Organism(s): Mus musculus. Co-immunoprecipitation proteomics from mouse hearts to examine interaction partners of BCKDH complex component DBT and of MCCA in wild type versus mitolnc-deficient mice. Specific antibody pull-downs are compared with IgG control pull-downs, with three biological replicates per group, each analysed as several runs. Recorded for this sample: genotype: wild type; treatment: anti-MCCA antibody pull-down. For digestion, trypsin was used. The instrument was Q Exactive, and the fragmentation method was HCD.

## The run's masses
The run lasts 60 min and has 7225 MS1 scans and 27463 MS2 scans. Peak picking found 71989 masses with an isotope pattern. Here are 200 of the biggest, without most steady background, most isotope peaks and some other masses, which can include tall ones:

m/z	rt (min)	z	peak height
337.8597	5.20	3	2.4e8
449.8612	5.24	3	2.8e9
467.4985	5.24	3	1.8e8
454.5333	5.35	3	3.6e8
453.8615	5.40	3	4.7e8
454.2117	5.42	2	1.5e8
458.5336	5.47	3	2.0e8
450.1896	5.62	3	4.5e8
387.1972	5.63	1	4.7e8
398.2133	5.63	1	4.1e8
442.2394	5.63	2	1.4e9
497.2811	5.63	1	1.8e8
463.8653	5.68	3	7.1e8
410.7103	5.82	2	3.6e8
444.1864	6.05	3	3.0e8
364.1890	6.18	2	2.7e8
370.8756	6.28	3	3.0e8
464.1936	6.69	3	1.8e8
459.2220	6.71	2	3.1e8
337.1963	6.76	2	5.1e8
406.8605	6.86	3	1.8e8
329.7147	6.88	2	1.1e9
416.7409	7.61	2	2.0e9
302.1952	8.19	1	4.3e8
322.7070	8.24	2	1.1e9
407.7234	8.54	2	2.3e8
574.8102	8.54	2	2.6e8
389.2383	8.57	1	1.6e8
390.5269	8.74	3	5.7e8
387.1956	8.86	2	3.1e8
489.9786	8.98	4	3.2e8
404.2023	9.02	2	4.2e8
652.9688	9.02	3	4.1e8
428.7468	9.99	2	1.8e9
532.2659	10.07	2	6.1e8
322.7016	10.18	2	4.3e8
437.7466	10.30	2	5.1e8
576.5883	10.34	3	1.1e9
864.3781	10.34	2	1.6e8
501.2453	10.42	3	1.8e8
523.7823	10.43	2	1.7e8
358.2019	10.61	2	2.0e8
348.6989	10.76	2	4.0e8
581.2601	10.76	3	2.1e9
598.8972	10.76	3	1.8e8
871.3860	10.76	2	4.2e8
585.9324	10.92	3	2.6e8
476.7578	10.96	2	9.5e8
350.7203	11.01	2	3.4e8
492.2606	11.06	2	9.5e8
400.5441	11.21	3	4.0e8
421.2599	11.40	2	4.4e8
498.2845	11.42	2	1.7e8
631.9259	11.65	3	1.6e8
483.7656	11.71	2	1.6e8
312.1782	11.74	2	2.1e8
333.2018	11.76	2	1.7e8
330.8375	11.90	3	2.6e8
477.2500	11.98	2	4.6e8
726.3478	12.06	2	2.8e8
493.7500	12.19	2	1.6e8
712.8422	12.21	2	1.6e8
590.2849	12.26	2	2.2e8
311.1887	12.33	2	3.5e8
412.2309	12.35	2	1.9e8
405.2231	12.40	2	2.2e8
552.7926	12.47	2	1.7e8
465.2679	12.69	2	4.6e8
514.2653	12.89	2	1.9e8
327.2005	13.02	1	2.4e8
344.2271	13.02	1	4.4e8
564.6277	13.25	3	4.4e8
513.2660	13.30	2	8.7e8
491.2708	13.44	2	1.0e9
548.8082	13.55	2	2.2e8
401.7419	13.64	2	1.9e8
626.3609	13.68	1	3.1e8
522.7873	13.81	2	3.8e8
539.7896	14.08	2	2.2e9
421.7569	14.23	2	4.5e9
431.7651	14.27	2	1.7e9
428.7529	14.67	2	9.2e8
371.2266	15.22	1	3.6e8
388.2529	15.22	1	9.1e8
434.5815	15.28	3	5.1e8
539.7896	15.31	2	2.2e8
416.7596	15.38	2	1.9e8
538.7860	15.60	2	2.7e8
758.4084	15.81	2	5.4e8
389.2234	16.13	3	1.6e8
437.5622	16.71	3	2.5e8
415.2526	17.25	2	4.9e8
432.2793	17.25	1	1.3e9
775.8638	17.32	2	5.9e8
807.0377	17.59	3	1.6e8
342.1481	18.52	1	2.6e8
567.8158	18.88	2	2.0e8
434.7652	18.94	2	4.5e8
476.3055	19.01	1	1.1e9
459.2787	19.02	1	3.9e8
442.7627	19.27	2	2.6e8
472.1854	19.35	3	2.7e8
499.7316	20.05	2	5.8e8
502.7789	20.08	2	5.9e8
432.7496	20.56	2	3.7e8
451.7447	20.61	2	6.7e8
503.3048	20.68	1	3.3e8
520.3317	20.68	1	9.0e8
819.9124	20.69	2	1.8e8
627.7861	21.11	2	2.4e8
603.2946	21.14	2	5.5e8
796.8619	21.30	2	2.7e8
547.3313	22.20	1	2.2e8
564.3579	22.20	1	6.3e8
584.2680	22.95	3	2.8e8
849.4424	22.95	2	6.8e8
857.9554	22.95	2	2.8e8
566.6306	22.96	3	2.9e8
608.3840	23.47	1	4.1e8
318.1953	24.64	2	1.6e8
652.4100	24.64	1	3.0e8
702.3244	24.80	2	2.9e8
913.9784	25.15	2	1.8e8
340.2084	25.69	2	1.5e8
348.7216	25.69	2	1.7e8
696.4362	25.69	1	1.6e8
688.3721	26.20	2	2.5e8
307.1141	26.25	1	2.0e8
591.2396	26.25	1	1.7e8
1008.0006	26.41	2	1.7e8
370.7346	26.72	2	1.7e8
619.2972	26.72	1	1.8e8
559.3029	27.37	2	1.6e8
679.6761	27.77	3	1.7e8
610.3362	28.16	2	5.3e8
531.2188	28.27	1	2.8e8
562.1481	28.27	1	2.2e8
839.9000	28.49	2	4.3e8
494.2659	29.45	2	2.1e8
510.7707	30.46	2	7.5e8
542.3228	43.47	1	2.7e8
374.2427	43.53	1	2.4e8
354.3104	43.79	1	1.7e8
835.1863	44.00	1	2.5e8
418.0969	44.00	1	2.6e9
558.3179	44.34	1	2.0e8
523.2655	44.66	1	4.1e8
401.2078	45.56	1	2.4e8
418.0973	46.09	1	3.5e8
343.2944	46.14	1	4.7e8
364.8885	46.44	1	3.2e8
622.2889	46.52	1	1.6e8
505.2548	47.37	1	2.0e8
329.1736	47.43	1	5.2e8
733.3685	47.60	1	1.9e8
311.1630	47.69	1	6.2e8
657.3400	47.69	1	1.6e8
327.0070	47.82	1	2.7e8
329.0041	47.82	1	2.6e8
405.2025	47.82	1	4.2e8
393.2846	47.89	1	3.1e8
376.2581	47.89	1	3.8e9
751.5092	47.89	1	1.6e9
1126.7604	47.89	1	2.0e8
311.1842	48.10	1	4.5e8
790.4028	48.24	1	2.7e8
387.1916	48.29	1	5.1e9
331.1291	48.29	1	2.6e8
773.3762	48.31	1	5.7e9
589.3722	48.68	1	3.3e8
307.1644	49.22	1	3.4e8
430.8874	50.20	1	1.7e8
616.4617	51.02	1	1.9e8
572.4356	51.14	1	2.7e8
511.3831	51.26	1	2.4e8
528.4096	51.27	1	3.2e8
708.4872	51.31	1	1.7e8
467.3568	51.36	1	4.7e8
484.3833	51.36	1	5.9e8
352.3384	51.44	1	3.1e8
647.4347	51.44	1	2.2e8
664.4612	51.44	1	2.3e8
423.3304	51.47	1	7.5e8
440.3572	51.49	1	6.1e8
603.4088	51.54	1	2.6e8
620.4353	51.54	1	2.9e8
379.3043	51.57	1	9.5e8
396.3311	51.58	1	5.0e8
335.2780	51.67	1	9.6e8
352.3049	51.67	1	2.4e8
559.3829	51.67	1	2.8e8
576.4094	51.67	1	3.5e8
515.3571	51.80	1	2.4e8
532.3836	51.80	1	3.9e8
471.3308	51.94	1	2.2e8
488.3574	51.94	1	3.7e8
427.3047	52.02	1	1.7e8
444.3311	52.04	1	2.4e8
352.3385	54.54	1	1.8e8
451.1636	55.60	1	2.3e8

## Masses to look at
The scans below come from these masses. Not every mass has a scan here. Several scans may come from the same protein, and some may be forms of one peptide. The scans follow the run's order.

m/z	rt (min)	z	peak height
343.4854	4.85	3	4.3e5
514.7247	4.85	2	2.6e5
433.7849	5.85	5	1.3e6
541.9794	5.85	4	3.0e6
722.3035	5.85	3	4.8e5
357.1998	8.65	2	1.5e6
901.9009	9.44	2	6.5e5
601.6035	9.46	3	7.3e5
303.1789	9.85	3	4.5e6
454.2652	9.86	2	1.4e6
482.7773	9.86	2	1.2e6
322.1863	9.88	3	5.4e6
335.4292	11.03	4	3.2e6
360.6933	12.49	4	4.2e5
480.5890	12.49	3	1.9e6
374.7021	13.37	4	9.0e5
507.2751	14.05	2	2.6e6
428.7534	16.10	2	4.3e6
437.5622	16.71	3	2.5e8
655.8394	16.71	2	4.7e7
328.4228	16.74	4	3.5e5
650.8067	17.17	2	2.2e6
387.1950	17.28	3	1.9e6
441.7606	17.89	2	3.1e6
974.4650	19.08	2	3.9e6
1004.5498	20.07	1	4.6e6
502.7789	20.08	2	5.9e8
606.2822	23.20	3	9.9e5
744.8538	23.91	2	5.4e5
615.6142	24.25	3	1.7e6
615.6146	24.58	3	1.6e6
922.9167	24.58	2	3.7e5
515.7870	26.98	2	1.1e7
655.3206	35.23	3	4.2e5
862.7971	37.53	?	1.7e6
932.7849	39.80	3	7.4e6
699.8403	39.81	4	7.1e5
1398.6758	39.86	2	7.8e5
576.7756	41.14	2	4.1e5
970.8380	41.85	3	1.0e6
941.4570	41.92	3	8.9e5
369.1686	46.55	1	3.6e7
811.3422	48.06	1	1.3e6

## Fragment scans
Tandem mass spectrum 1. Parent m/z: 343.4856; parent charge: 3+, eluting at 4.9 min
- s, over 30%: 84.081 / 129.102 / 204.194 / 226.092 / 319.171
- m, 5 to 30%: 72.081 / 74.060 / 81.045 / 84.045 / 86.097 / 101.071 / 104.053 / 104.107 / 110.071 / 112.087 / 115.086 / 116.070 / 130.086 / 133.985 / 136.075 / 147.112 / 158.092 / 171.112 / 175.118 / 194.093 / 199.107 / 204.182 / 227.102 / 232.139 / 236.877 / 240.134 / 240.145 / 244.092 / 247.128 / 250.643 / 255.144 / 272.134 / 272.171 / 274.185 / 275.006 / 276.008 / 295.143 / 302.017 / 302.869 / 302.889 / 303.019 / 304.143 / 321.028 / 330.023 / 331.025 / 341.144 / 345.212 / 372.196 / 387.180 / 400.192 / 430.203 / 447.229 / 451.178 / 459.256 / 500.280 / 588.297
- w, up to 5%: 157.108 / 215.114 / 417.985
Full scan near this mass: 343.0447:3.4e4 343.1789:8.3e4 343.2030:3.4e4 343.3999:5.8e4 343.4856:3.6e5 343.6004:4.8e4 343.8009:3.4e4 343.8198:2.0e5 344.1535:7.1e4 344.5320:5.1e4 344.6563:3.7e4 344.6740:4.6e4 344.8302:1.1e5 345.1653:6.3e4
Annotated peaks: 175.118 y1, 232.139 y2, 319.171 y3, 447.229 y4, 304.143 b2, 451.178 b3, 226.092 b3^2, 157.108 y1-H2O, 158.092 y1-NH3, 215.114 y2-NH3, 430.203 y4-NH3, 240.145 b2-CH4SO, 387.180 b3-CH4SO, 84.045 Q-NH3 immonium, 101.071 Q immonium, 104.053 M immonium, 112.087 R-NH3 immonium
Proposed peptide: RM[+15.9949]M[+15.9949]MQSGR, probability 0.95
Protein: ADP/ATP translocase 1 (Slc25a4, P48962) (or a close relative)

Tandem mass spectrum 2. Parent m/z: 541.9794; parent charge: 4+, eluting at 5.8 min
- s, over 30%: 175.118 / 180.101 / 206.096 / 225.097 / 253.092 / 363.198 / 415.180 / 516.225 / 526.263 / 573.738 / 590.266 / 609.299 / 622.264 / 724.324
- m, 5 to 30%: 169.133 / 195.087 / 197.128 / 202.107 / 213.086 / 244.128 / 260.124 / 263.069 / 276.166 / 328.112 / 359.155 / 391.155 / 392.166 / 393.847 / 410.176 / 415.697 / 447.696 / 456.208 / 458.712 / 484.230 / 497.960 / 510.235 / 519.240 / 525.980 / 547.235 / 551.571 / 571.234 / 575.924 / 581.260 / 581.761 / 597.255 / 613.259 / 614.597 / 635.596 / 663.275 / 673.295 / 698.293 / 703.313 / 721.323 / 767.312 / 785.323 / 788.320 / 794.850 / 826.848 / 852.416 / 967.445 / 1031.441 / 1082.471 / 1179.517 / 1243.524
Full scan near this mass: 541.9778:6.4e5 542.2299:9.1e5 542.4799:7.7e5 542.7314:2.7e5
Annotated peaks: 175.118 y1, 276.166 y2, 363.198 y3, 526.263 y4, 673.295 y5, 788.320 y6, 458.712 y7^2, 1031.441 y8, 516.225 y8^2, 573.738 y9^2, 1243.524 y10, 622.264 y10^2, 415.180 y10^3, 826.848 y14^2, 551.571 y14^3, 597.255 y15^3, 635.596 y16^3, 698.293 b6, 785.323 b7, 609.299 y5-CH4SO, 724.324 y6-CH4SO, 852.416 y7-CH4SO, 967.445 y8-CH4SO, 484.230 y8-CH4SO^2, 1082.471 y9-CH4SO, 1179.517 y10-CH4SO, 590.266 y10-CH4SO^2, 613.259 y10-H2O^2, 794.850 y14-CH4SO^2, 197.128 b2-CH4SO, 721.323 b7-CH4SO, 767.312 b7-H2O, 525.980 precursor-CH4SO^4, 328.112 int PDD, 359.155 int DDK, 410.176 int HGQS, 456.208 int PDDK, 571.234 int PDDKD
Proposed peptide: LM[+15.9949]DHGQSHPDDKDM[+15.9949]YSTR, probability 0.99
Protein: MICOS complex subunit Mic27 (Apool, Q78IK4)

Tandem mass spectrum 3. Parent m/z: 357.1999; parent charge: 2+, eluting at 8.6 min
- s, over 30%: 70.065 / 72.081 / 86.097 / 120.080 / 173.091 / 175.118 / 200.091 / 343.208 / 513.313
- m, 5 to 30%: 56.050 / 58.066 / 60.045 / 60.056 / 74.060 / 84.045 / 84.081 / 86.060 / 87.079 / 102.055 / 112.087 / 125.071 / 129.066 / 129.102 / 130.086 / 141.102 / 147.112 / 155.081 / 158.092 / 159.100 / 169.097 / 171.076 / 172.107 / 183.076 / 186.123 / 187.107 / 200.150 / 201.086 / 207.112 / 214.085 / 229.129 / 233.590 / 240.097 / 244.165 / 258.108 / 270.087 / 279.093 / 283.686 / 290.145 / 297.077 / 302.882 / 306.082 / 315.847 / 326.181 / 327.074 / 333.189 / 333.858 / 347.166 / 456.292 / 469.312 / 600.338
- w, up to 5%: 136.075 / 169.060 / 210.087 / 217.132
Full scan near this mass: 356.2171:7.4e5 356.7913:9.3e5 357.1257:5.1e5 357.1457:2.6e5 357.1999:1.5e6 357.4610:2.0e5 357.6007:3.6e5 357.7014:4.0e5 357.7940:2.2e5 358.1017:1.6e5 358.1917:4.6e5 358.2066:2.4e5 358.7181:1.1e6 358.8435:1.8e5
Annotated peaks: 175.118 y1, 343.208 y3, 456.292 y4, 84.045 b1, 171.076 b2, 258.108 b3, 158.092 y1-NH3, 229.129 y2-NH3, 326.181 y3-NH3, 240.097 b3-H2O, 56.050 a1, 60.045 S immonium, 70.065 P immonium, 86.097 L/I immonium, 112.087 R-NH3 immonium
Proposed peptide: [+26.0157]-GSSLPAR, probability 0.85; else something unlisted, probability 0.15
Protein: Basement membrane-specific heparan sulfate proteoglycan core protein (Hspg2, Q05793)

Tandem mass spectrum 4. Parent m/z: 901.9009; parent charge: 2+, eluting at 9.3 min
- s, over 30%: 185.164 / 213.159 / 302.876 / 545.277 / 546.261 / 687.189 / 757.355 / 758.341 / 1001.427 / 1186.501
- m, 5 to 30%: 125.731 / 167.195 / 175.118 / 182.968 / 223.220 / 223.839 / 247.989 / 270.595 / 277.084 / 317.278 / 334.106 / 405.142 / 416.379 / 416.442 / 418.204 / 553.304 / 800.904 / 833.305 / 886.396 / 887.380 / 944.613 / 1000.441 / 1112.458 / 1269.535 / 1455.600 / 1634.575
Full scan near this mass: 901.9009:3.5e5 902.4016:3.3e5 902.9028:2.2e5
Annotated peaks: 175.118 y1, 418.204 y4, 546.261 y5, 758.341 y7, 887.380 y8, 1001.427 y9, 1186.501 y11, 213.159 b2, 1112.458 y10-NH3, 1269.535 y12-CH4SO, 1455.600 y14-CH4SO, 185.164 a2, 277.084 int EM[+15.9949], 334.106 int GEM[+15.9949], 405.142 int AGEM[+15.9949]
Proposed peptide: LVAGEM[+15.9949]GQNEPDQGGQ[+0.9840]R, probability 0.90
Protein: 3-hydroxyacyl-CoA dehydrogenase type-2 (Hsd17b10, O08756)

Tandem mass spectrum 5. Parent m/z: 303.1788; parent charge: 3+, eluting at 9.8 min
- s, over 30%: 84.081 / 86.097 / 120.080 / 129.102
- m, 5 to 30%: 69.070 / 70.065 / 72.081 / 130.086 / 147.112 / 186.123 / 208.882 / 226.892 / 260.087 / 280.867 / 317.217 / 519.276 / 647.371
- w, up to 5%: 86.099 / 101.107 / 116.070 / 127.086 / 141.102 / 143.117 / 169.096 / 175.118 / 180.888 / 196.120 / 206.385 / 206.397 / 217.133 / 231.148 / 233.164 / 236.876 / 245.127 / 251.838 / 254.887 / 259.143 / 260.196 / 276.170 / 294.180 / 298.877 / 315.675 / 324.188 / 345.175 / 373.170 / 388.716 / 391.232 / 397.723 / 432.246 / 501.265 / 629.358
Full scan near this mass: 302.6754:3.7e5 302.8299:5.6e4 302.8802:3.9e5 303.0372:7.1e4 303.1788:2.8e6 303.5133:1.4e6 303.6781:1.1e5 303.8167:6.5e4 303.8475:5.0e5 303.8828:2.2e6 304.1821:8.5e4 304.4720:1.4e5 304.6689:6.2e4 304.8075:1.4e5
Annotated peaks: 147.112 y1, 260.196 y2, 317.217 y3, 432.246 y4, 519.276 y5, 647.371 y6, 324.188 y6^2, 397.723 y7^2, 129.102 y1-H2O, 130.086 y1-NH3, 501.265 y5-H2O, 629.358 y6-H2O, 315.675 y6-NH3^2, 388.716 y7-H2O^2, 186.123 b3-H2O^2, 233.164 a2, 260.087 int SDG, 276.170 int FK, 373.170 int SDGL, 84.081 K-NH3 immonium, 86.097 L/I immonium, 101.107 K immonium, 120.080 F immonium
Proposed peptide: IFKSDGLK, probability 0.99
Protein: ADP/ATP translocase 1 (Slc25a4, P48962)

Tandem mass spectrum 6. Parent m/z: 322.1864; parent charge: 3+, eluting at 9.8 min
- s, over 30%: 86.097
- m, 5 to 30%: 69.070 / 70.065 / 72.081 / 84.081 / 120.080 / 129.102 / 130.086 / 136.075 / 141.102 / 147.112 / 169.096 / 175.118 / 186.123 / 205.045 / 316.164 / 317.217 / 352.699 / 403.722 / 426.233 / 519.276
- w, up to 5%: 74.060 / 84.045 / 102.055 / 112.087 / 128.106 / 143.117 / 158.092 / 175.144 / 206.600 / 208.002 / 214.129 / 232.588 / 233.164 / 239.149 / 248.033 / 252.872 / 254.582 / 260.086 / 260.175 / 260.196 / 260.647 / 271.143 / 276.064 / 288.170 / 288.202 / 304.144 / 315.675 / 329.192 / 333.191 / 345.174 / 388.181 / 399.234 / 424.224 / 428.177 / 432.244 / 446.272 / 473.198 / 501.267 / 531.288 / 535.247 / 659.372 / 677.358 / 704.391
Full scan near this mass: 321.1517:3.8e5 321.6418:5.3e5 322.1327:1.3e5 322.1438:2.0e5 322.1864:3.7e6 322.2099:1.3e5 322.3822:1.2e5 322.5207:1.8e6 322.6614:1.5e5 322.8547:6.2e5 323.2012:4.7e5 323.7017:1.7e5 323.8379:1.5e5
Compared with scan 5, this peptide measures about 57.02 Da heavier. Recurring here: that scan's y1, y2, y3, y4 and y5. Shifted by that mass, divided by the ion's charge: that scan's y6 to 704.391, y6^2 to 352.699, y7^2 to 426.233.
Annotated peaks: 147.112 y1, 74.060 y1^2, 260.196 y2, 317.217 y3, 432.244 y4, 519.276 y5, 704.391 y6, 352.699 y6^2, 426.233 y7^2, 446.272 b3, 129.102 y1-H2O, 130.086 y1-NH3, 501.267 y5-H2O, 233.164 a2, 260.086 int SDG, 333.191 int FK[+57.0215], 388.181 int K[+57.0215]SD, 535.247 int FK[+57.0215]SD, 84.081 K-NH3 immonium, 86.097 L/I immonium, 120.080 F immonium
Proposed peptide: IFK[+57.0215]SDGLK, probability 0.90
Protein: ADP/ATP translocase 1 (Slc25a4, P48962)

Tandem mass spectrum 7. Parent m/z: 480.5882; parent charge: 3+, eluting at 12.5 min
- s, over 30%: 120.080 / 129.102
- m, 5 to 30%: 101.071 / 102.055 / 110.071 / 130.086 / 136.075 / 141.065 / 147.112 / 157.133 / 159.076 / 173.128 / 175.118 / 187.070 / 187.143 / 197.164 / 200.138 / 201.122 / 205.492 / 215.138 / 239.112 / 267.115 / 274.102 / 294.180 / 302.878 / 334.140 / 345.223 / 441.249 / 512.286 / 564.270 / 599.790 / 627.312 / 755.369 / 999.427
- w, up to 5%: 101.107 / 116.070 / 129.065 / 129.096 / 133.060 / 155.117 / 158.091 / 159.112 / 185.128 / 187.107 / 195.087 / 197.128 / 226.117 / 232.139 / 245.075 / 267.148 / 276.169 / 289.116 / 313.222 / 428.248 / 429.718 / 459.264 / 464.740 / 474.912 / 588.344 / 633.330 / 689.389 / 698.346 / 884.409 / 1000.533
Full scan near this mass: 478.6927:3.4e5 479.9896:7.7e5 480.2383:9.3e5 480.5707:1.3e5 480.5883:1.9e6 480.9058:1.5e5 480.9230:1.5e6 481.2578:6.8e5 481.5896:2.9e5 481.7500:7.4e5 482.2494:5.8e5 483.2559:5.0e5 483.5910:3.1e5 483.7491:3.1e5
Annotated peaks: 147.112 y1, 294.180 y2, 441.249 y3, 512.286 y4, 627.312 y5, 698.346 y6, 755.369 y7, 884.409 y8, 999.427 y9, 564.270 y10^2, 599.790 y11^2, 313.222 b3, 464.740 b9^2, 129.102 y1-H2O, 130.086 y1-NH3, 276.169 y2-H2O, 101.107 a1, 474.912 precursor-NH3^3, 101.071 int GA-CO, 129.065 int GA, 157.133 int IA-CO, 159.076 int EG-CO, 185.128 int IA, 187.070 int EG, 200.138 int AK, 245.075 int DE, 334.140 int N[+0.9840]AF, 428.248 int IAKD, 102.055 E immonium, 120.080 F immonium
Proposed peptide: KIAKDEGAN[+0.9840]AFFK, probability 0.99
Protein: ADP/ATP translocase 1 (Slc25a4, P48962)

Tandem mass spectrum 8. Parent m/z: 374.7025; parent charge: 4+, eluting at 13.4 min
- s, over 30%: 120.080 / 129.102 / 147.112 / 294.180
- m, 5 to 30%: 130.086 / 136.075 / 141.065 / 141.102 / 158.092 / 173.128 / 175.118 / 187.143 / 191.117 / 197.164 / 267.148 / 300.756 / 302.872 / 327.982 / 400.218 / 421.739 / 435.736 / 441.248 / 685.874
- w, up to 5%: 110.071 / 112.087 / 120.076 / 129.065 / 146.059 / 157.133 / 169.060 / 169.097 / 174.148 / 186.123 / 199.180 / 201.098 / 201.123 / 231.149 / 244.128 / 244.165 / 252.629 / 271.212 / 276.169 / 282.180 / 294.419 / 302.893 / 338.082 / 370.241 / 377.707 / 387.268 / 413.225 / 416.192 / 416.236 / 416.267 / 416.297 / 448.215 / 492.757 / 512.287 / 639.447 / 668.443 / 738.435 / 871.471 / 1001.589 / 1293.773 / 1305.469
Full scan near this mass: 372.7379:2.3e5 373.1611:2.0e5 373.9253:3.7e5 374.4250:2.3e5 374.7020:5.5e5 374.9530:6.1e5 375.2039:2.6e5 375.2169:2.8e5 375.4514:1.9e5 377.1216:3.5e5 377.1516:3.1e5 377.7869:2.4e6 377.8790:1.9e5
Compared with scan 7, the neutral mass is about 56.04 Da heavier. Shared peaks include scan 7's y1, y2, y3 and y4. Shifted by that mass, divided by the ion's charge: that scan's b9^2 to 492.757.
Annotated peaks: 147.112 y1, 294.180 y2, 441.248 y3, 512.287 y4, 186.123 b1, 370.241 b3, 400.218 b7^2, 267.148 b7^3, 435.736 b8^2, 492.757 b9^2, 129.102 y1-H2O, 130.086 y1-NH3, 276.169 y2-H2O, 282.180 b2-NH3, 141.102 b2-H2O^2, 271.212 a2, 129.065 int GA, 244.128 int KD, 120.080 F immonium
Proposed peptide: [+57.0215]-KIAKDEGANAFFK, probability 0.60; else K[+57.0215]IAKDEGANAFFK, probability 0.30
These differ only in where the modification sits.
Protein: ADP/ATP translocase 1 (Slc25a4, P48962)

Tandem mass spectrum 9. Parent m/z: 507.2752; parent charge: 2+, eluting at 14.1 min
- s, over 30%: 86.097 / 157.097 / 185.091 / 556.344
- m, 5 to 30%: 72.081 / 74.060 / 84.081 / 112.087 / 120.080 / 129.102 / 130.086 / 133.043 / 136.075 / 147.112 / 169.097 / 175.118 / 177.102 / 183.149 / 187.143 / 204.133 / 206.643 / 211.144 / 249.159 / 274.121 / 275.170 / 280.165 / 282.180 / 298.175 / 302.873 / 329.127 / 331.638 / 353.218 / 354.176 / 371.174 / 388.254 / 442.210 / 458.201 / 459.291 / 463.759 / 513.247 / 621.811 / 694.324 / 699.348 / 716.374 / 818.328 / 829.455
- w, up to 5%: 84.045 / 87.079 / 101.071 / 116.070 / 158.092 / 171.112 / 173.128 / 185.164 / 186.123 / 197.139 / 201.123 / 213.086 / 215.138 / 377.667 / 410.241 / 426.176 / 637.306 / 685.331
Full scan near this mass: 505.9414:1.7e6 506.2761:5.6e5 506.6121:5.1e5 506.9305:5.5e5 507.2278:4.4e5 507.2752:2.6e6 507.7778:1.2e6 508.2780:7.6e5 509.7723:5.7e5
Annotated peaks: 147.112 y1, 204.133 y2, 275.170 y3, 388.254 y4, 459.291 y5, 556.344 y6, 716.374 y7, 829.455 y8, 463.759 y9^2, 185.091 b2, 298.175 b3, 458.201 b4, 129.102 y1-H2O, 130.086 y1-NH3, 186.123 y2-H2O, 699.348 y7-NH3, 280.165 b3-H2O, 157.097 a2, 169.097 int PA, 183.149 int PI-CO, 211.144 int PI, 274.121 int IC[+57.0215], 282.180 int PAL, 329.127 int C[+57.0215]PA, 353.218 int PALA, 371.174 int PIC[+57.0215], 410.241 int PALAG, 442.210 int IC[+57.0215]PA, 84.081 K-NH3 immonium, 86.097 L/I immonium, 133.043 C(cam) immonium
Proposed peptide: SPIC[+57.0215]PALAGK, probability 0.99
Protein: NAD-dependent protein deacylase sirtuin-5, mitochondrial (Sirt5, Q8K2C6)

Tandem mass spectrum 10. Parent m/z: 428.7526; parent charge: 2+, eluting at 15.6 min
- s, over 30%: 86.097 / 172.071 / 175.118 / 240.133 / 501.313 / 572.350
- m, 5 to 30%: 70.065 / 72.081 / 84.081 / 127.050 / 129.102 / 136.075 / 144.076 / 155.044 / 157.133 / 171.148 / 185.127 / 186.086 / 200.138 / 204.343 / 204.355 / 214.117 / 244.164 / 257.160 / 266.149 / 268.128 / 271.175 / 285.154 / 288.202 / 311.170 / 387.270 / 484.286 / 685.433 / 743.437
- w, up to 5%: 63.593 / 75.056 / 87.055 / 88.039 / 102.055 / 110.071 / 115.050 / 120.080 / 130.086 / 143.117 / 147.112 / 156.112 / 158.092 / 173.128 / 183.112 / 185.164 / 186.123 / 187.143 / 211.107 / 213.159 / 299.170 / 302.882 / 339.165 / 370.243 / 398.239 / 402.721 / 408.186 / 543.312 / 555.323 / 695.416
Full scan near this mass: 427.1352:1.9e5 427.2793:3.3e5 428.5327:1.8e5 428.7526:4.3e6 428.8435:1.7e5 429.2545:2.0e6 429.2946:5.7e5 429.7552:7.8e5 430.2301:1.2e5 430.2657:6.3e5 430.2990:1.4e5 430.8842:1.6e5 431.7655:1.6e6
Annotated peaks: 175.118 y1, 288.202 y2, 387.270 y3, 501.313 y4, 572.350 y5, 685.433 y6, 172.071 b2, 285.154 b3, 158.092 y1-NH3, 271.175 y2-NH3, 370.243 y3-NH3, 484.286 y4-NH3, 555.323 y5-NH3, 155.044 b2-NH3, 268.128 b3-NH3, 339.165 b4-NH3, 144.076 a2, 257.160 a3, 157.133 int LA-CO, 185.127 int LA, 185.164 int VI-CO, 186.086 int AN, 186.123 int NV-CO, 213.159 int VI, 214.117 int NV, 299.170 int NLA, 398.239 int LANV, 72.081 V immonium, 86.097 L/I immonium, 87.055 N immonium
Proposed peptide: GNLANVIR, probability 0.99
Protein: ADP/ATP translocase 1 (Slc25a4, P48962) (or a close relative)

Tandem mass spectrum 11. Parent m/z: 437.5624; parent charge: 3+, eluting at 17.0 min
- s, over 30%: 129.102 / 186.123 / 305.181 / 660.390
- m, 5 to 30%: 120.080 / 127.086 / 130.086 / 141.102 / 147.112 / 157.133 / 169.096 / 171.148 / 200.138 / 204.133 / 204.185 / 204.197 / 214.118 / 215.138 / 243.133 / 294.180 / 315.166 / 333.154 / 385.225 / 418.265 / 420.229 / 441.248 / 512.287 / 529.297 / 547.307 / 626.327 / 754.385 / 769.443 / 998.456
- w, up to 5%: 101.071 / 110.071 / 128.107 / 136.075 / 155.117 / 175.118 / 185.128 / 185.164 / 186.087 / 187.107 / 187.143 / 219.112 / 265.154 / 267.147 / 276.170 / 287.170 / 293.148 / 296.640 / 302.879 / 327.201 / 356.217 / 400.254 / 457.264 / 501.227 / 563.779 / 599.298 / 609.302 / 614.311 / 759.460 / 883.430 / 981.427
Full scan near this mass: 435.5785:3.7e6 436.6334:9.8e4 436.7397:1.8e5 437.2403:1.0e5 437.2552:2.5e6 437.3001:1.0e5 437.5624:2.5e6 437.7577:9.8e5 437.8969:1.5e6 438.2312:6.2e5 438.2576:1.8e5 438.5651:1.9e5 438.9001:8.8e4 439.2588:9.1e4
Compared with scan 7, the neutral mass is about 129.08 Da lighter. Recurring here: that scan's y1, y2, y3 and y4.
Annotated peaks: 147.112 y1, 294.180 y2, 441.248 y3, 512.287 y4, 626.327 y5, 754.385 y7, 883.430 y8, 998.456 y9, 563.779 y10^2, 599.298 y11^2, 185.128 b2, 614.311 b6, 129.102 y1-H2O, 130.086 y1-NH3, 276.170 y2-H2O, 609.302 y5-NH3, 981.427 y9-NH3, 157.133 a2, 315.166 int AKD, 333.154 int NAF, 120.080 F immonium
Proposed peptide: IAKDEGANAFFK, probability 0.99
Protein: ADP/ATP translocase 1 (Slc25a4, P48962)

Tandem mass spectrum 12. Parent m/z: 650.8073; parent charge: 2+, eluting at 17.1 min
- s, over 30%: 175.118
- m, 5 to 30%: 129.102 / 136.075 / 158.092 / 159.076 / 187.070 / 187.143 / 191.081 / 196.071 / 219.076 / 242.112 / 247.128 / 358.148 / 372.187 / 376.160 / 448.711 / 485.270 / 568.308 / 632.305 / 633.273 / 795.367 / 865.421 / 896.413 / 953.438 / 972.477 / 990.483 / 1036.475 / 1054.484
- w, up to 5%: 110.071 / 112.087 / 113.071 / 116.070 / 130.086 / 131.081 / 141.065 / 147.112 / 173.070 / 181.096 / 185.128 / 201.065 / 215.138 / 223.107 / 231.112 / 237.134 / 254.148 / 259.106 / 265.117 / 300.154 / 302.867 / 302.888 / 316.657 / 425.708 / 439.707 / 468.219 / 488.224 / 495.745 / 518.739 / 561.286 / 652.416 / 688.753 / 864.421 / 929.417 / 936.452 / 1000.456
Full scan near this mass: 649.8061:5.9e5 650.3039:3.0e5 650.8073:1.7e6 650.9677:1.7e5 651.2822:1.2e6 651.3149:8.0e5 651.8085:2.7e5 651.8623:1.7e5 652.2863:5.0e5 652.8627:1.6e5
Annotated peaks: 247.128 y2, 929.417 y8, 372.187 b4, 485.270 b5, 632.305 b6, 316.657 b6^2, 795.367 b7, 896.413 b8, 448.711 b8^2, 953.438 b9, 1054.484 b10, 568.308 b6-CH4SO, 439.707 b8-H2O^2, 468.219 b9-H2O^2, 990.483 b10-CH4SO, 1036.475 b10-H2O, 518.739 b10-H2O^2, 300.154 int ADI, 136.075 Y immonium
Proposed peptide: KGADIM[+15.9949]YTGTLD, probability 0.99
Protein: ADP/ATP translocase 1 (Slc25a4, P48962)

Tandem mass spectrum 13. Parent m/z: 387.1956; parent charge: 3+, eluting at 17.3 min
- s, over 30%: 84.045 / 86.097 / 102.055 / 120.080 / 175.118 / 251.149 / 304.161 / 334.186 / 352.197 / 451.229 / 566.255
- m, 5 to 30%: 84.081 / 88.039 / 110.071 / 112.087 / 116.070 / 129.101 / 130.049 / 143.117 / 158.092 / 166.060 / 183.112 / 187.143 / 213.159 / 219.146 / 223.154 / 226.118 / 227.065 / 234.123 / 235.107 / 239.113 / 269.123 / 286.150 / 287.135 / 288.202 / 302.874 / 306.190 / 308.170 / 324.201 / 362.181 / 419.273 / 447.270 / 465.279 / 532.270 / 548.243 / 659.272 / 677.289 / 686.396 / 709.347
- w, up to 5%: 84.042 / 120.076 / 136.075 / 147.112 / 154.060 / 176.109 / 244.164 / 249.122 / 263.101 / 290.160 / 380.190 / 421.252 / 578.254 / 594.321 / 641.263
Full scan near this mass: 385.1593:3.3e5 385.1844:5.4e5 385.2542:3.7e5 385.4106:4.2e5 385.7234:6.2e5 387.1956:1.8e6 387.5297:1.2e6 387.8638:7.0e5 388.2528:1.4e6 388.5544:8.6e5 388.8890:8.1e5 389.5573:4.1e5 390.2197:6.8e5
Annotated peaks: 175.118 y1, 304.161 y2, 451.229 y3, 226.118 y3^2, 566.255 y4, 251.149 b2, 352.197 b3, 465.279 b4, 594.321 b5, 709.347 b6, 158.092 y1-NH3, 286.150 y2-H2O, 287.135 y2-NH3, 548.243 y4-H2O, 677.289 y5-H2O, 334.186 b3-H2O, 447.270 b4-H2O, 223.154 a2, 324.201 a3, 235.107 int DF-CO, 239.113 int HT, 263.101 int DF, 84.045 E-H2O immonium, 86.097 L/I immonium, 88.039 D immonium, 102.055 E immonium, 110.071 H immonium, 112.087 R-NH3 immonium, 120.080 F immonium
Proposed peptide: IHTLEDFQ[+0.9840]R, probability 0.99
Protein: 3-hydroxyacyl-CoA dehydrogenase type-2 (Hsd17b10, O08756)

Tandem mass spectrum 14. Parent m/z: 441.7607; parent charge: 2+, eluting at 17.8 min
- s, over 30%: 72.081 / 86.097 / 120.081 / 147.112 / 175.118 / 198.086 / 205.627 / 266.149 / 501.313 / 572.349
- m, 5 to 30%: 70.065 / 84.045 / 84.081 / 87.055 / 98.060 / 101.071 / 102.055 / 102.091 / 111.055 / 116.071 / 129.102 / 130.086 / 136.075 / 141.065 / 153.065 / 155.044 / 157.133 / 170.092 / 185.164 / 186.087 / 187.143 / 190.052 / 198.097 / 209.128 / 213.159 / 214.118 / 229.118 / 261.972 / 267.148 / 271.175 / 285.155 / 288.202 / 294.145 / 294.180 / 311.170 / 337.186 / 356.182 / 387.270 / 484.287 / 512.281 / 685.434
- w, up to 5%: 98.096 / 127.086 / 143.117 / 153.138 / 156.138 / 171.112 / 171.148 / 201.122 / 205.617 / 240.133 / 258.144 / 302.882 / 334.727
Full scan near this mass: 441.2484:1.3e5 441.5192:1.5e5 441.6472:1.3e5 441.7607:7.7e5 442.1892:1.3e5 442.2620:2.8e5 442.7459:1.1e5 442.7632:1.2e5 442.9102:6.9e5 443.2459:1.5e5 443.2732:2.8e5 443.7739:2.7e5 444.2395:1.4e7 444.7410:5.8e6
Against scan 10, the neutral mass is about 26.02 Da heavier. Shared peaks include scan 10's y1, y2, y3, y4, y5 and y6. Moved by the same mass: that scan's b2 to 198.086, b3 to 311.170.
Annotated peaks: 175.118 y1, 288.202 y2, 387.270 y3, 501.313 y4, 572.349 y5, 685.434 y6, 84.045 b1, 198.086 b2, 311.170 b3, 271.175 y2-NH3, 484.287 y4-NH3, 294.145 b3-NH3, 170.092 a2, 185.164 int VI-CO, 186.087 int AN, 213.159 int VI, 214.118 int NV, 285.155 int ANV, 72.081 V immonium, 86.097 L/I immonium, 87.055 N immonium
Proposed peptide: [+26.0157]-GNLANVIR, probability 0.85; else something unlisted, probability 0.15
Protein: ADP/ATP translocase 1 (Slc25a4, P48962) (or a close relative)

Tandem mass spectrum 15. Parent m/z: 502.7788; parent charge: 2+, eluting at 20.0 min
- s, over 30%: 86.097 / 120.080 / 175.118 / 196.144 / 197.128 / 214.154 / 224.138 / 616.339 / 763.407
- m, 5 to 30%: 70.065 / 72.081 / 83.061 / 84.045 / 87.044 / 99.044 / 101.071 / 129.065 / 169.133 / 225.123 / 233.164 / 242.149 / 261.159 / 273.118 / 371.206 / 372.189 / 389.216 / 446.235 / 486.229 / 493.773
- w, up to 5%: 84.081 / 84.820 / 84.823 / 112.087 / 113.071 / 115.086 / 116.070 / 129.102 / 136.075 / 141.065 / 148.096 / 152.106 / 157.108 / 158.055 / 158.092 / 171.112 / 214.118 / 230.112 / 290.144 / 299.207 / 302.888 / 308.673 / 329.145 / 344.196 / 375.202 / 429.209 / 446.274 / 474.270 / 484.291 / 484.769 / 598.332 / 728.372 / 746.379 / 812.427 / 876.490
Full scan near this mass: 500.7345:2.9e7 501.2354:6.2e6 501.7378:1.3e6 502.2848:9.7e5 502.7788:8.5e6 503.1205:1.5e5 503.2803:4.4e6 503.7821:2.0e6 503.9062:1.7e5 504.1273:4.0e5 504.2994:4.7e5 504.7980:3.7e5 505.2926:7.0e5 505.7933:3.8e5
Annotated peaks: 175.118 y1, 290.144 y2, 446.235 y4, 308.673 y6^2, 763.407 y7, 876.490 y8, 242.149 b2, 389.216 b3, 616.339 b6, 157.108 y1-H2O, 158.092 y1-NH3, 273.118 y2-NH3, 429.209 y4-NH3, 486.229 y5-NH3, 746.379 y7-NH3, 224.138 b2-H2O, 225.123 b2-NH3, 371.206 b3-H2O, 372.189 b3-NH3, 484.291 b4-H2O, 598.332 b6-H2O, 812.427 b8-H2O, 101.071 a1, 214.154 a2, 493.773 precursor-H2O^2, 171.112 int LG, 214.118 int GGV, 233.164 int IF-CO, 261.159 int IF, 329.145 int GGVD, 375.202 int FLGG, 72.081 V immonium, 84.045 Q-NH3 immonium, 86.097 L/I immonium, 112.087 R-NH3 immonium, 120.080 F immonium
Proposed peptide: QIFLGGVDR, probability 0.99
Protein: ADP/ATP translocase 1 (Slc25a4, P48962)

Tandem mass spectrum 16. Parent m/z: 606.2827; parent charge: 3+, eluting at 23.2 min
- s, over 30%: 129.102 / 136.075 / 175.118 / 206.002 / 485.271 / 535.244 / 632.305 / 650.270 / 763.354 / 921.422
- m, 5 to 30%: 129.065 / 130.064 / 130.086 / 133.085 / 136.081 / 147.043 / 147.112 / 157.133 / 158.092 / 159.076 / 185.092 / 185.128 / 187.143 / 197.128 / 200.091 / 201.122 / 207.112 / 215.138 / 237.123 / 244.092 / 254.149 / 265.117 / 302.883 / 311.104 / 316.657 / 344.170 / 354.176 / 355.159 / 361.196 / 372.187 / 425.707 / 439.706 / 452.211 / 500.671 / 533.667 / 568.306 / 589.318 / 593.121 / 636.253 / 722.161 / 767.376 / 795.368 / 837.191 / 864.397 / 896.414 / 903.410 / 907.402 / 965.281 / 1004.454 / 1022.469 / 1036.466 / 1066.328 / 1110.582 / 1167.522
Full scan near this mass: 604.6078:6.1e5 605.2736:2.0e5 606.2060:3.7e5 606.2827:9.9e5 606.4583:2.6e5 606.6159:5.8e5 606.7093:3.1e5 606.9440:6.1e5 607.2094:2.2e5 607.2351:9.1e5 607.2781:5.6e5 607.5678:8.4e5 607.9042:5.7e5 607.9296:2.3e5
Compared with scan 12, this peptide measures about 516.23 Da heavier. Recurring here: that scan's b4, b5, b6, b6^2, b7 and b8. Shifted by that mass: scan 12's y2 to 763.354 (y5 here).
Annotated peaks: 175.118 y1, 361.196 y2, 535.244 y3, 650.270 y4, 763.354 y5, 864.397 y6, 921.422 y7, 1022.469 y8, 372.187 b4, 485.271 b5, 632.305 b6, 316.657 b6^2, 795.368 b7, 896.414 b8, 158.092 y1-NH3, 344.170 y2-NH3, 903.410 y7-H2O, 452.211 y7-H2O^2, 1004.454 y8-H2O, 1167.522 y9-H2O, 354.176 b4-H2O, 355.159 b4-NH3, 568.306 b6-CH4SO, 439.706 b8-H2O^2, 1036.466 b10-H2O, 767.376 a7, 129.065 int GA, 159.076 int TG, 187.143 int TL-CO, 197.128 int TL-H2O, 215.138 int TL, 237.123 int YT-CO, 244.092 int GAD, 265.117 int YT, 311.104 int M[+15.9949]Y, 136.075 Y immonium
Proposed peptide: KGADIM[+15.9949]YTGTLDC[+71.0371]WR, probability 0.90
Protein: ADP/ATP translocase 1 (Slc25a4, P48962)

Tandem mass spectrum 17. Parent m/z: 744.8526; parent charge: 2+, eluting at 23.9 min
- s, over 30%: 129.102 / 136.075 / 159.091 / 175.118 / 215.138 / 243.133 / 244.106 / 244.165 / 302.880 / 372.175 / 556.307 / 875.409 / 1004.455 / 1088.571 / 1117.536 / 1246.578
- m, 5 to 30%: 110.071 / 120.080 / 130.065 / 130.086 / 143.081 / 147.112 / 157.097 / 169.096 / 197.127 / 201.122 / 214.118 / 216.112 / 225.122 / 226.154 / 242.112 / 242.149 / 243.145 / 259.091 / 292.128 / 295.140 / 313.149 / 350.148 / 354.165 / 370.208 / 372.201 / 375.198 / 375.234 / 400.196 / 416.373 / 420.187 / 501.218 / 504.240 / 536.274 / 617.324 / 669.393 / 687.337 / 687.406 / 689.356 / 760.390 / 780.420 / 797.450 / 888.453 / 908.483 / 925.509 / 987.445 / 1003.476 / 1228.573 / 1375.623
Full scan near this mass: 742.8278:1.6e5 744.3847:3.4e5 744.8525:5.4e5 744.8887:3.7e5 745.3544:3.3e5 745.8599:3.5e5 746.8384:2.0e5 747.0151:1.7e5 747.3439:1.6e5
Annotated peaks: 175.118 y1, 375.198 y3, 504.240 y4, 617.324 y5, 875.409 y7, 1004.455 y8, 1117.536 y9, 1246.578 y10, 1375.623 y11, 243.133 b2, 372.175 b3, 1228.573 y10-H2O, 225.122 b2-H2O, 354.165 b3-H2O, 215.138 a2, 501.218 int EELE
Proposed peptide: IEELEEEIEAER, probability 0.50; else IEELEEELEAER, probability 0.50
The I/L forms fit the peaks equally well.
Protein: Myosin-6 (Myh6, Q02566) (or a close relative)

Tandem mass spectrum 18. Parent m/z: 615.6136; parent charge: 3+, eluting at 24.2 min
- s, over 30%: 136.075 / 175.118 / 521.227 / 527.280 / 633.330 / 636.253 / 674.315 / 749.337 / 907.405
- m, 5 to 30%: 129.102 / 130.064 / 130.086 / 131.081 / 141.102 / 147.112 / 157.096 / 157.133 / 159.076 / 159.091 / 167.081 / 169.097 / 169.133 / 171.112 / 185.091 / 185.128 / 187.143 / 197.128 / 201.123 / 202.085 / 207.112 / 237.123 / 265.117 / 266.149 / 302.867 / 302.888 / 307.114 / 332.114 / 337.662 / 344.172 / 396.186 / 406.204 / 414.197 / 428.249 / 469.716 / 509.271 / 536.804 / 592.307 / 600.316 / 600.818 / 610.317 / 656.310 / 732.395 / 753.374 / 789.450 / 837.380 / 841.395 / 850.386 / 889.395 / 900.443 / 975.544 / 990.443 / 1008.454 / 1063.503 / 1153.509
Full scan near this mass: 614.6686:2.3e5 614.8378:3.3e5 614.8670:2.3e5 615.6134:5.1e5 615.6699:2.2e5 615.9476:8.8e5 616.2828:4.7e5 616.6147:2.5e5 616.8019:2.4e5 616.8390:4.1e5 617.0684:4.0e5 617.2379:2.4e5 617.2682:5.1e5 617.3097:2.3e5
Annotated peaks: 175.118 y1, 521.227 y3, 636.253 y4, 749.337 y5, 850.386 y6, 907.405 y7, 1008.454 y8, 171.112 b1, 414.197 b4, 527.280 b5, 674.315 b6, 337.662 b6^2, 837.380 b7, 469.716 b8^2, 344.172 y2-NH3, 889.395 y7-H2O, 990.443 y8-H2O, 1153.509 y9-H2O, 396.186 b4-H2O, 509.271 b5-H2O, 610.317 b6-CH4SO, 656.310 b6-H2O, 131.081 int TG-CO, 159.076 int TG, 237.123 int YT-CO, 265.117 int YT, 136.075 Y immonium, 159.091 W immonium
Proposed peptide: [+42.0106]-KGADIM[+15.9949]YTGTLDC[+57.0215]WR, probability 0.80; else something unlisted, probability 0.20
Protein: ADP/ATP translocase 1 (Slc25a4, P48962), if the peptide is right

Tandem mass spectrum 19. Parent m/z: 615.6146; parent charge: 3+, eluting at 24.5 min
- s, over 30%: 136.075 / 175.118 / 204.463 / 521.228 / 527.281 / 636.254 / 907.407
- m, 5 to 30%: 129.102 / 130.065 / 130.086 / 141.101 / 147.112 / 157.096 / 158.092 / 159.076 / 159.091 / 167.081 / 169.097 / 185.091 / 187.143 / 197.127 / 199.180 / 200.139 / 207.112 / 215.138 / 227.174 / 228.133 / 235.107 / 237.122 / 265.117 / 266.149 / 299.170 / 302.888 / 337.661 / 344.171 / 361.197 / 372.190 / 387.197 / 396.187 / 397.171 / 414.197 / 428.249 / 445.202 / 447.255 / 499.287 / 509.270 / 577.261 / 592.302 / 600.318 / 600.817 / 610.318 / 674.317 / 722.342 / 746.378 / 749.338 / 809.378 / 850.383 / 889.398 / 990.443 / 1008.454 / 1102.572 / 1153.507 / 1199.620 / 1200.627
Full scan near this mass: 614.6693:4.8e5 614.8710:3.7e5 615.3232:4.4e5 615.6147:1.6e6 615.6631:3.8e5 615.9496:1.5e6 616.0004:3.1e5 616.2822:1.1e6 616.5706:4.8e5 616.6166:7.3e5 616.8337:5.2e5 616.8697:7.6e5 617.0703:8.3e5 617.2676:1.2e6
Annotated peaks: 175.118 y1, 361.197 y2, 521.228 y3, 636.254 y4, 749.338 y5, 850.383 y6, 907.407 y7, 1008.454 y8, 228.133 b2, 299.170 b3, 414.197 b4, 527.281 b5, 674.317 b6, 337.661 b6^2, 158.092 y1-NH3, 344.171 y2-NH3, 889.398 y7-H2O, 445.202 y7-H2O^2, 990.443 y8-H2O, 1153.507 y9-H2O, 577.261 y9-H2O^2, 396.187 b4-H2O, 397.171 b4-NH3, 509.270 b5-H2O, 610.318 b6-CH4SO, 200.139 a2, 499.287 a5, 159.076 int TG, 187.143 int TL-CO, 197.127 int TL-H2O, 215.138 int TL, 237.122 int YT-CO, 265.117 int YT, 136.075 Y immonium, 159.091 W immonium
Proposed peptide: [+42.0106]-KGADIM[+15.9949]YTGTLDC[+57.0215]WR, probability 0.85; else something unlisted, probability 0.15
Protein: ADP/ATP translocase 1 (Slc25a4, P48962)

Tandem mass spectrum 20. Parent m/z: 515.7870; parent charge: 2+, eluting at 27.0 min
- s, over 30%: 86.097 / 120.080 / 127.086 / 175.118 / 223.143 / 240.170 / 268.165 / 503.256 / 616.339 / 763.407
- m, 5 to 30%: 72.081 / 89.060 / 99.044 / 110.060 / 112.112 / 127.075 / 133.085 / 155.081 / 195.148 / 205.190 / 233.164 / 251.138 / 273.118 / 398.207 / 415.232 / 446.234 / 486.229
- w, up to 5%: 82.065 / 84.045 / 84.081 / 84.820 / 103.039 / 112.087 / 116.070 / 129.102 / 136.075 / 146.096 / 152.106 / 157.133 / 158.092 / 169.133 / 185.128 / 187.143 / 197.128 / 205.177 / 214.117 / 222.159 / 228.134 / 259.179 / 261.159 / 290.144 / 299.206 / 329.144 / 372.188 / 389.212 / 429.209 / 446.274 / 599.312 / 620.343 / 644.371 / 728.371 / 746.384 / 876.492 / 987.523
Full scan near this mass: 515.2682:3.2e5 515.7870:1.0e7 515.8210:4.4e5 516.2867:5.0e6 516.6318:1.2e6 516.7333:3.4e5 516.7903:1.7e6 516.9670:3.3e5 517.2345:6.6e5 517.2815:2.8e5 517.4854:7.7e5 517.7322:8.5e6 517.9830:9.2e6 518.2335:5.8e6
Compared with scan 15, the neutral mass is about 26.02 Da heavier. The peaks in common include that scan's y1, y2, y4, y7 and y8. Moved by the same mass: that scan's b2 to 268.165, b3 to 415.232.
Annotated peaks: 175.118 y1, 290.144 y2, 389.212 y3, 446.234 y4, 503.256 y5, 616.339 y6, 763.407 y7, 876.492 y8, 155.081 b1, 268.165 b2, 415.232 b3, 158.092 y1-NH3, 273.118 y2-NH3, 372.188 y3-NH3, 429.209 y4-NH3, 486.229 y5-NH3, 599.312 y6-NH3, 746.384 y7-NH3, 251.138 b2-NH3, 398.207 b3-NH3, 127.086 a1, 240.170 a2, 214.117 int GGV, 228.134 int LGG, 233.164 int IF-CO, 261.159 int IF, 329.144 int GGVD, 72.081 V immonium, 84.045 Q-NH3 immonium, 86.097 L/I immonium, 112.087 R-NH3 immonium, 120.080 F immonium
Proposed peptide: [+26.0157]-QIFLGGVDR, probability 0.90
Protein: ADP/ATP translocase 1 (Slc25a4, P48962)

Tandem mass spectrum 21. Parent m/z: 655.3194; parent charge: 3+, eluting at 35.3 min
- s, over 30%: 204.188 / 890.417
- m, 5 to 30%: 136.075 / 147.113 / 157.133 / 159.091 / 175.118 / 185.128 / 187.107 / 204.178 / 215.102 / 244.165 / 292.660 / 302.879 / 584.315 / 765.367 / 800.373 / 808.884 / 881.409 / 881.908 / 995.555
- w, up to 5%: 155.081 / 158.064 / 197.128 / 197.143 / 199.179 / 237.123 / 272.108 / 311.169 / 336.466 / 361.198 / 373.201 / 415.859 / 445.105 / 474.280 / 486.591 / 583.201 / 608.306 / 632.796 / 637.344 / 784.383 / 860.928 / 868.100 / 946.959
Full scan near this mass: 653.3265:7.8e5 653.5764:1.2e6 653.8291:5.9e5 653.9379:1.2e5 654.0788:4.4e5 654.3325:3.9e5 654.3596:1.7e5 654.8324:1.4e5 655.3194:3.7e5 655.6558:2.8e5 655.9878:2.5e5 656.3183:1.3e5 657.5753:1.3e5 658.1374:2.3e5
Annotated peaks: none
Proposed peptide: not identified

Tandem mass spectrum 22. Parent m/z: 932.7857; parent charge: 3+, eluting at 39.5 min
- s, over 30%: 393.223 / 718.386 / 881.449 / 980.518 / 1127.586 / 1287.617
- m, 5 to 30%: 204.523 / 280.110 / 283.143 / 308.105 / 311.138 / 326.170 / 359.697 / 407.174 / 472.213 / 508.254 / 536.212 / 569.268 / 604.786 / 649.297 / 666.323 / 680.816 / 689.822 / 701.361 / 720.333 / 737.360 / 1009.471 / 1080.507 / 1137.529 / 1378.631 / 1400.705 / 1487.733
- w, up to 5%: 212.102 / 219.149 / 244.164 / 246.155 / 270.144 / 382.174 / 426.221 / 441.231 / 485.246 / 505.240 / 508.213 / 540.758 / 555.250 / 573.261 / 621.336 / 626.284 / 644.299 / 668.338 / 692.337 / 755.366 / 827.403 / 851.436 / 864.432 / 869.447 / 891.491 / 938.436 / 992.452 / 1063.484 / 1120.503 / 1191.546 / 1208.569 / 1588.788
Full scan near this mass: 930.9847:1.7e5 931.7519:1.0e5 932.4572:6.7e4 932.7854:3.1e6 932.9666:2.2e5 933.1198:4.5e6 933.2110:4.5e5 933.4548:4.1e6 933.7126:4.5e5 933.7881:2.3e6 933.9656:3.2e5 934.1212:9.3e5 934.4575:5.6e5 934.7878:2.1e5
Annotated peaks: 246.155 y2, 393.223 y3, 508.254 y4, 621.336 y5, 718.386 y6, 359.697 y6^2, 881.449 y7, 441.231 y7^2, 980.518 y8, 1127.586 y9, 1287.617 y10, 1400.705 y11, 1487.733 y12, 1588.788 y13, 311.138 b2, 382.174 b3, 666.323 b6, 737.360 b7, 938.436 b10, 1009.471 b11, 1080.507 b12, 1137.529 b13, 1208.569 b14, 701.361 y6-NH3, 864.432 y7-NH3, 692.337 y11-NH3^2, 536.212 b5-NH3, 649.297 b6-NH3, 720.333 b7-NH3, 992.452 b11-NH3, 1063.484 b12-NH3, 1120.503 b13-NH3, 1191.546 b14-NH3, 1378.631 b16-H2O, 283.143 a2, 280.110 int C[+57.0215]F-CO, 308.105 int C[+57.0215]F, 326.170 int PLD, 407.174 int C[+57.0215]FV
Proposed peptide: YFAGNLASGGAAGATSLC[+57.0215]FVYPLDFAR, probability 0.99
Protein: ADP/ATP translocase 1 (Slc25a4, P48962) (or a close relative)

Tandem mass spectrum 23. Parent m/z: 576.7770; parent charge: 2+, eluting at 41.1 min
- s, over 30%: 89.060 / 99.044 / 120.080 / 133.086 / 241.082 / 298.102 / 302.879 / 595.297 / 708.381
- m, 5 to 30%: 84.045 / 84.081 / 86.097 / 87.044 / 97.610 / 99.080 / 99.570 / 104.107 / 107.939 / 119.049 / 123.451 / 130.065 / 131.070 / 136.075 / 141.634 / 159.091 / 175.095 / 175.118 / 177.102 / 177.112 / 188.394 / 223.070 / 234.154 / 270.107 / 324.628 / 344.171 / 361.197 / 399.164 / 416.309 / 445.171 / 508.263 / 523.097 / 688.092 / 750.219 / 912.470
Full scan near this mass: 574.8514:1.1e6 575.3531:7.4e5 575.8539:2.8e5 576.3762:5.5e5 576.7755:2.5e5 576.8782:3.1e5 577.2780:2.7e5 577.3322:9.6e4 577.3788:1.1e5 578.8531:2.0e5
Annotated peaks: 175.118 y1, 361.197 y2, 508.263 y3, 595.297 y4, 708.381 y5, 912.470 y7, 241.082 b2, 298.102 b3, 445.171 b4, 344.171 y2-NH3, 223.070 b2-H2O, 270.107 a3, 84.045 E-H2O immonium, 86.097 L/I immonium, 120.080 F immonium, 159.091 W immonium
Proposed peptide: EQ[-17.0265]GFLSFWR, probability 0.75; else something unlisted, probability 0.25
Protein: ADP/ATP translocase 1 (Slc25a4, P48962), if the peptide is right

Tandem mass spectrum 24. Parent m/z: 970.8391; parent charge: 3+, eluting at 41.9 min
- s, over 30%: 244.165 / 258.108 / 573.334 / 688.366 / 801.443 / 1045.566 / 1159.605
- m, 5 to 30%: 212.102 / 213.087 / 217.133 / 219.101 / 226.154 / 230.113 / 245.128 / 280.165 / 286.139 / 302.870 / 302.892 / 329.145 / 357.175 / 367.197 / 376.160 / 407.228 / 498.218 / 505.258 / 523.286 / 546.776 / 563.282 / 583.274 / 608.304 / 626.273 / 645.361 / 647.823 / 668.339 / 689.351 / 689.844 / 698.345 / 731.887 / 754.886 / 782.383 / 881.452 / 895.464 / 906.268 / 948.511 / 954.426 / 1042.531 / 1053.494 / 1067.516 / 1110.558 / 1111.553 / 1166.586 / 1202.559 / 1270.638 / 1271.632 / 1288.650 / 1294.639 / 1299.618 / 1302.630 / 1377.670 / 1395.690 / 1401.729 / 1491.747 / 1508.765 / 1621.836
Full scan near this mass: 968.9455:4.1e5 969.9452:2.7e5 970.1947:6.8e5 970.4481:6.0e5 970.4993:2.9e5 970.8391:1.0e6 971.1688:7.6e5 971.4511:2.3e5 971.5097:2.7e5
Annotated peaks: 573.334 y5, 688.366 y6, 801.443 y7, 948.511 y8, 1045.566 y9, 523.286 y9^2, 1159.605 y10, 1288.650 y11, 1401.729 y12, 286.139 b3, 583.274 b6, 954.426 b9, 1067.516 b10, 1166.586 b11, 1294.639 b12, 647.823 b12^2, 1395.690 b13, 698.345 b13^2, 1508.765 b14, 754.886 b14^2, 1621.836 b15, 1270.638 y11-H2O, 1271.632 y11-NH3, 1377.670 b13-H2O, 1491.747 b14-NH3, 212.102 int NP, 213.087 int DP, 217.133 int PF-CO, 230.113 int QT, 245.128 int PF, 357.175 int IEN
Proposed peptide: LGDPAEYAHLVQTIIENPFLN[+0.9840]GEVIR at M+1, probability 0.90
Protein: 3-hydroxyacyl-CoA dehydrogenase type-2 (Hsd17b10, O08756)

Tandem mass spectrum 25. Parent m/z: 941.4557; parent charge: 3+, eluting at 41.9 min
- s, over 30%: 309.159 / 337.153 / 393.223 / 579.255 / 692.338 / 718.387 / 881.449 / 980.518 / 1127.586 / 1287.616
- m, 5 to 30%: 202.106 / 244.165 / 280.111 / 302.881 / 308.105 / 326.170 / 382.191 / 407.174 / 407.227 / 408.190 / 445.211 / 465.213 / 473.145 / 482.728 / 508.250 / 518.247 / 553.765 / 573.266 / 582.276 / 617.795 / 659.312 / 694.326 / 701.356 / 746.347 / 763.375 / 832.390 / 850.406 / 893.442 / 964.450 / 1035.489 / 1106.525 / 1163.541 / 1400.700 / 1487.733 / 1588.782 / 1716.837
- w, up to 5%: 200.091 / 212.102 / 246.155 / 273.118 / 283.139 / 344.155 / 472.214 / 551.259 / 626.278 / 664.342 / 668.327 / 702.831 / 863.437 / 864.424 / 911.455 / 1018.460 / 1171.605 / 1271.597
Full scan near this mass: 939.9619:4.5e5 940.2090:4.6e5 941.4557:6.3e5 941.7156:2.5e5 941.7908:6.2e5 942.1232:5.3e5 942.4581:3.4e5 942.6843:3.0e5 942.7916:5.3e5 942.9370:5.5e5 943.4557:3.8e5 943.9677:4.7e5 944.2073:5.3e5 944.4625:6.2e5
Relative to scan 22, this peptide measures about 26.01 Da heavier. Recurring here: that scan's y6, y7, y8, y9, y10, y11, y12 and y13. Shifted by that mass: that scan's b2 to 337.153, b3 to 408.190, b6 to 692.338, b7 to 763.375, b10 to 964.450.
Annotated peaks: 246.155 y2, 393.223 y3, 508.250 y4, 718.387 y6, 881.449 y7, 980.518 y8, 1127.586 y9, 1287.616 y10, 1400.700 y11, 1487.733 y12, 1588.782 y13, 1716.837 y15, 337.153 b2, 408.190 b3, 465.213 b4, 579.255 b5, 692.338 b6, 763.375 b7, 850.406 b8, 964.450 b10, 1035.489 b11, 1106.525 b12, 1163.541 b13, 701.356 y6-NH3, 863.437 y7-H2O, 864.424 y7-NH3, 746.347 b7-NH3, 832.390 b8-H2O, 1018.460 b11-NH3, 309.159 a2, 551.259 a5, 664.342 a6, 273.118 int ASGG, 280.111 int C[+57.0215]F-CO, 308.105 int C[+57.0215]F, 326.170 int PLD, 407.174 int C[+57.0215]FV
Proposed peptide: [+26.0157]-YFAGNLASGGAAGATSLC[+57.0215]FVYPLDFAR, probability 0.80; else something unlisted, probability 0.20
Protein: ADP/ATP translocase 1 (Slc25a4, P48962) (or a close relative), if the peptide is right

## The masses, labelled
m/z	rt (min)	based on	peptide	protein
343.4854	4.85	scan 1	RM[+15.9949]M[+15.9949]MQSGR	Slc25a4 (or a close relative)
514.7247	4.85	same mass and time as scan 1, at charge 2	RM[+15.9949]M[+15.9949]MQSGR	Slc25a4 (or a close relative)
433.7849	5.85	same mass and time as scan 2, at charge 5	LM[+15.9949]DHGQSHPDDKDM[+15.9949]YSTR	Apool
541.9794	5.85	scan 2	LM[+15.9949]DHGQSHPDDKDM[+15.9949]YSTR	Apool
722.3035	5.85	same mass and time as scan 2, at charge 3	LM[+15.9949]DHGQSHPDDKDM[+15.9949]YSTR	Apool
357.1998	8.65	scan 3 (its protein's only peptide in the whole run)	[+26.0157]-GSSLPAR	Hspg2 (rests on one peptide)
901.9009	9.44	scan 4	LVAGEM[+15.9949]GQNEPDQGGQ[+0.9840]R	Hsd17b10
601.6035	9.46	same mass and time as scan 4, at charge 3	LVAGEM[+15.9949]GQNEPDQGGQ[+0.9840]R	Hsd17b10
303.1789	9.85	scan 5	IFKSDGLK	Slc25a4
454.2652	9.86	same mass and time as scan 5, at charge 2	IFKSDGLK	Slc25a4
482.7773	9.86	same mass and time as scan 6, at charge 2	IFK[+57.0215]SDGLK	Slc25a4
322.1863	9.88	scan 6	IFK[+57.0215]SDGLK	Slc25a4
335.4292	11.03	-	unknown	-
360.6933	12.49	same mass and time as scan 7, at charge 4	KIAKDEGAN[+0.9840]AFFK	Slc25a4
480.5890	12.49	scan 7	KIAKDEGAN[+0.9840]AFFK	Slc25a4
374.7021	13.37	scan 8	[+57.0215]-KIAKDEGANAFFK (site uncertain)	Slc25a4
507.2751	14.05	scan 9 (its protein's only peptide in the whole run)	SPIC[+57.0215]PALAGK	Sirt5 (rests on one peptide)
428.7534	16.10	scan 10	GNLANVIR	Slc25a4 (or a close relative)
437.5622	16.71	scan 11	IAKDEGANAFFK	Slc25a4
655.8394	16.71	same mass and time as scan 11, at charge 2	IAKDEGANAFFK	Slc25a4
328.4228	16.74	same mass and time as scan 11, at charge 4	IAKDEGANAFFK	Slc25a4
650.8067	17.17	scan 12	KGADIM[+15.9949]YTGTLD	Slc25a4
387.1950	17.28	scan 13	IHTLEDFQ[+0.9840]R	Hsd17b10
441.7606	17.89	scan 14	[+26.0157]-GNLANVIR	Slc25a4 (or a close relative)
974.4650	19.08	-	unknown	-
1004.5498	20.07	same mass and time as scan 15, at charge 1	QIFLGGVDR	Slc25a4
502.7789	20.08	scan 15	QIFLGGVDR	Slc25a4
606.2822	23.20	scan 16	KGADIM[+15.9949]YTGTLDC[+71.0371]WR	Slc25a4
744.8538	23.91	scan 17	IEELEEEIEAER (I or L uncertain)	Myh6 (or a close relative)
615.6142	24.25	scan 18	[+42.0106]-KGADIM[+15.9949]YTGTLDC[+57.0215]WR (uncertain)	Slc25a4, if the peptide is right
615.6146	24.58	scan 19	[+42.0106]-KGADIM[+15.9949]YTGTLDC[+57.0215]WR	Slc25a4
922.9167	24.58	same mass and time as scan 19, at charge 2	[+42.0106]-KGADIM[+15.9949]YTGTLDC[+57.0215]WR	Slc25a4
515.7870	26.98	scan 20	[+26.0157]-QIFLGGVDR	Slc25a4
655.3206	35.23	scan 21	unknown	-
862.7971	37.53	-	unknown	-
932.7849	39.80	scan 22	YFAGNLASGGAAGATSLC[+57.0215]FVYPLDFAR	Slc25a4 (or a close relative)
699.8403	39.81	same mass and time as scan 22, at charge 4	YFAGNLASGGAAGATSLC[+57.0215]FVYPLDFAR	Slc25a4 (or a close relative)
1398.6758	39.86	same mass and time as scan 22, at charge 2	YFAGNLASGGAAGATSLC[+57.0215]FVYPLDFAR	Slc25a4 (or a close relative)
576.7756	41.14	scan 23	EQ[-17.0265]GFLSFWR (uncertain)	Slc25a4, if the peptide is right
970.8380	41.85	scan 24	LGDPAEYAHLVQTIIENPFLN[+0.9840]GEVIR at M+1	Hsd17b10
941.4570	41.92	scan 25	[+26.0157]-YFAGNLASGGAAGATSLC[+57.0215]FVYPLDFAR (uncertain)	Slc25a4 (or a close relative), if the peptide is right
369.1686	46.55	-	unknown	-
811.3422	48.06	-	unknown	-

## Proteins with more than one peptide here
- Scans 1, 5, 6, 7, 8, 10, 11, 12, 14, 15, 16, 19, 20 and 22: 9 peptides of ADP/ATP translocase 1 (Slc25a4, P48962). These scans cover residues 73-80, 97-105, 112-138, 164-171 and 237-272 of its 298 residues. 3 of the peptides could also come from a close relative. Scans 18, 23 and 25 may belong here too.
- Scans 4, 13 and 24: 3 peptides of 3-hydroxyacyl-CoA dehydrogenase type-2 (Hsd17b10, O08756). These scans cover residues 108-116, 131-147 and 227-252 of its 261 residues.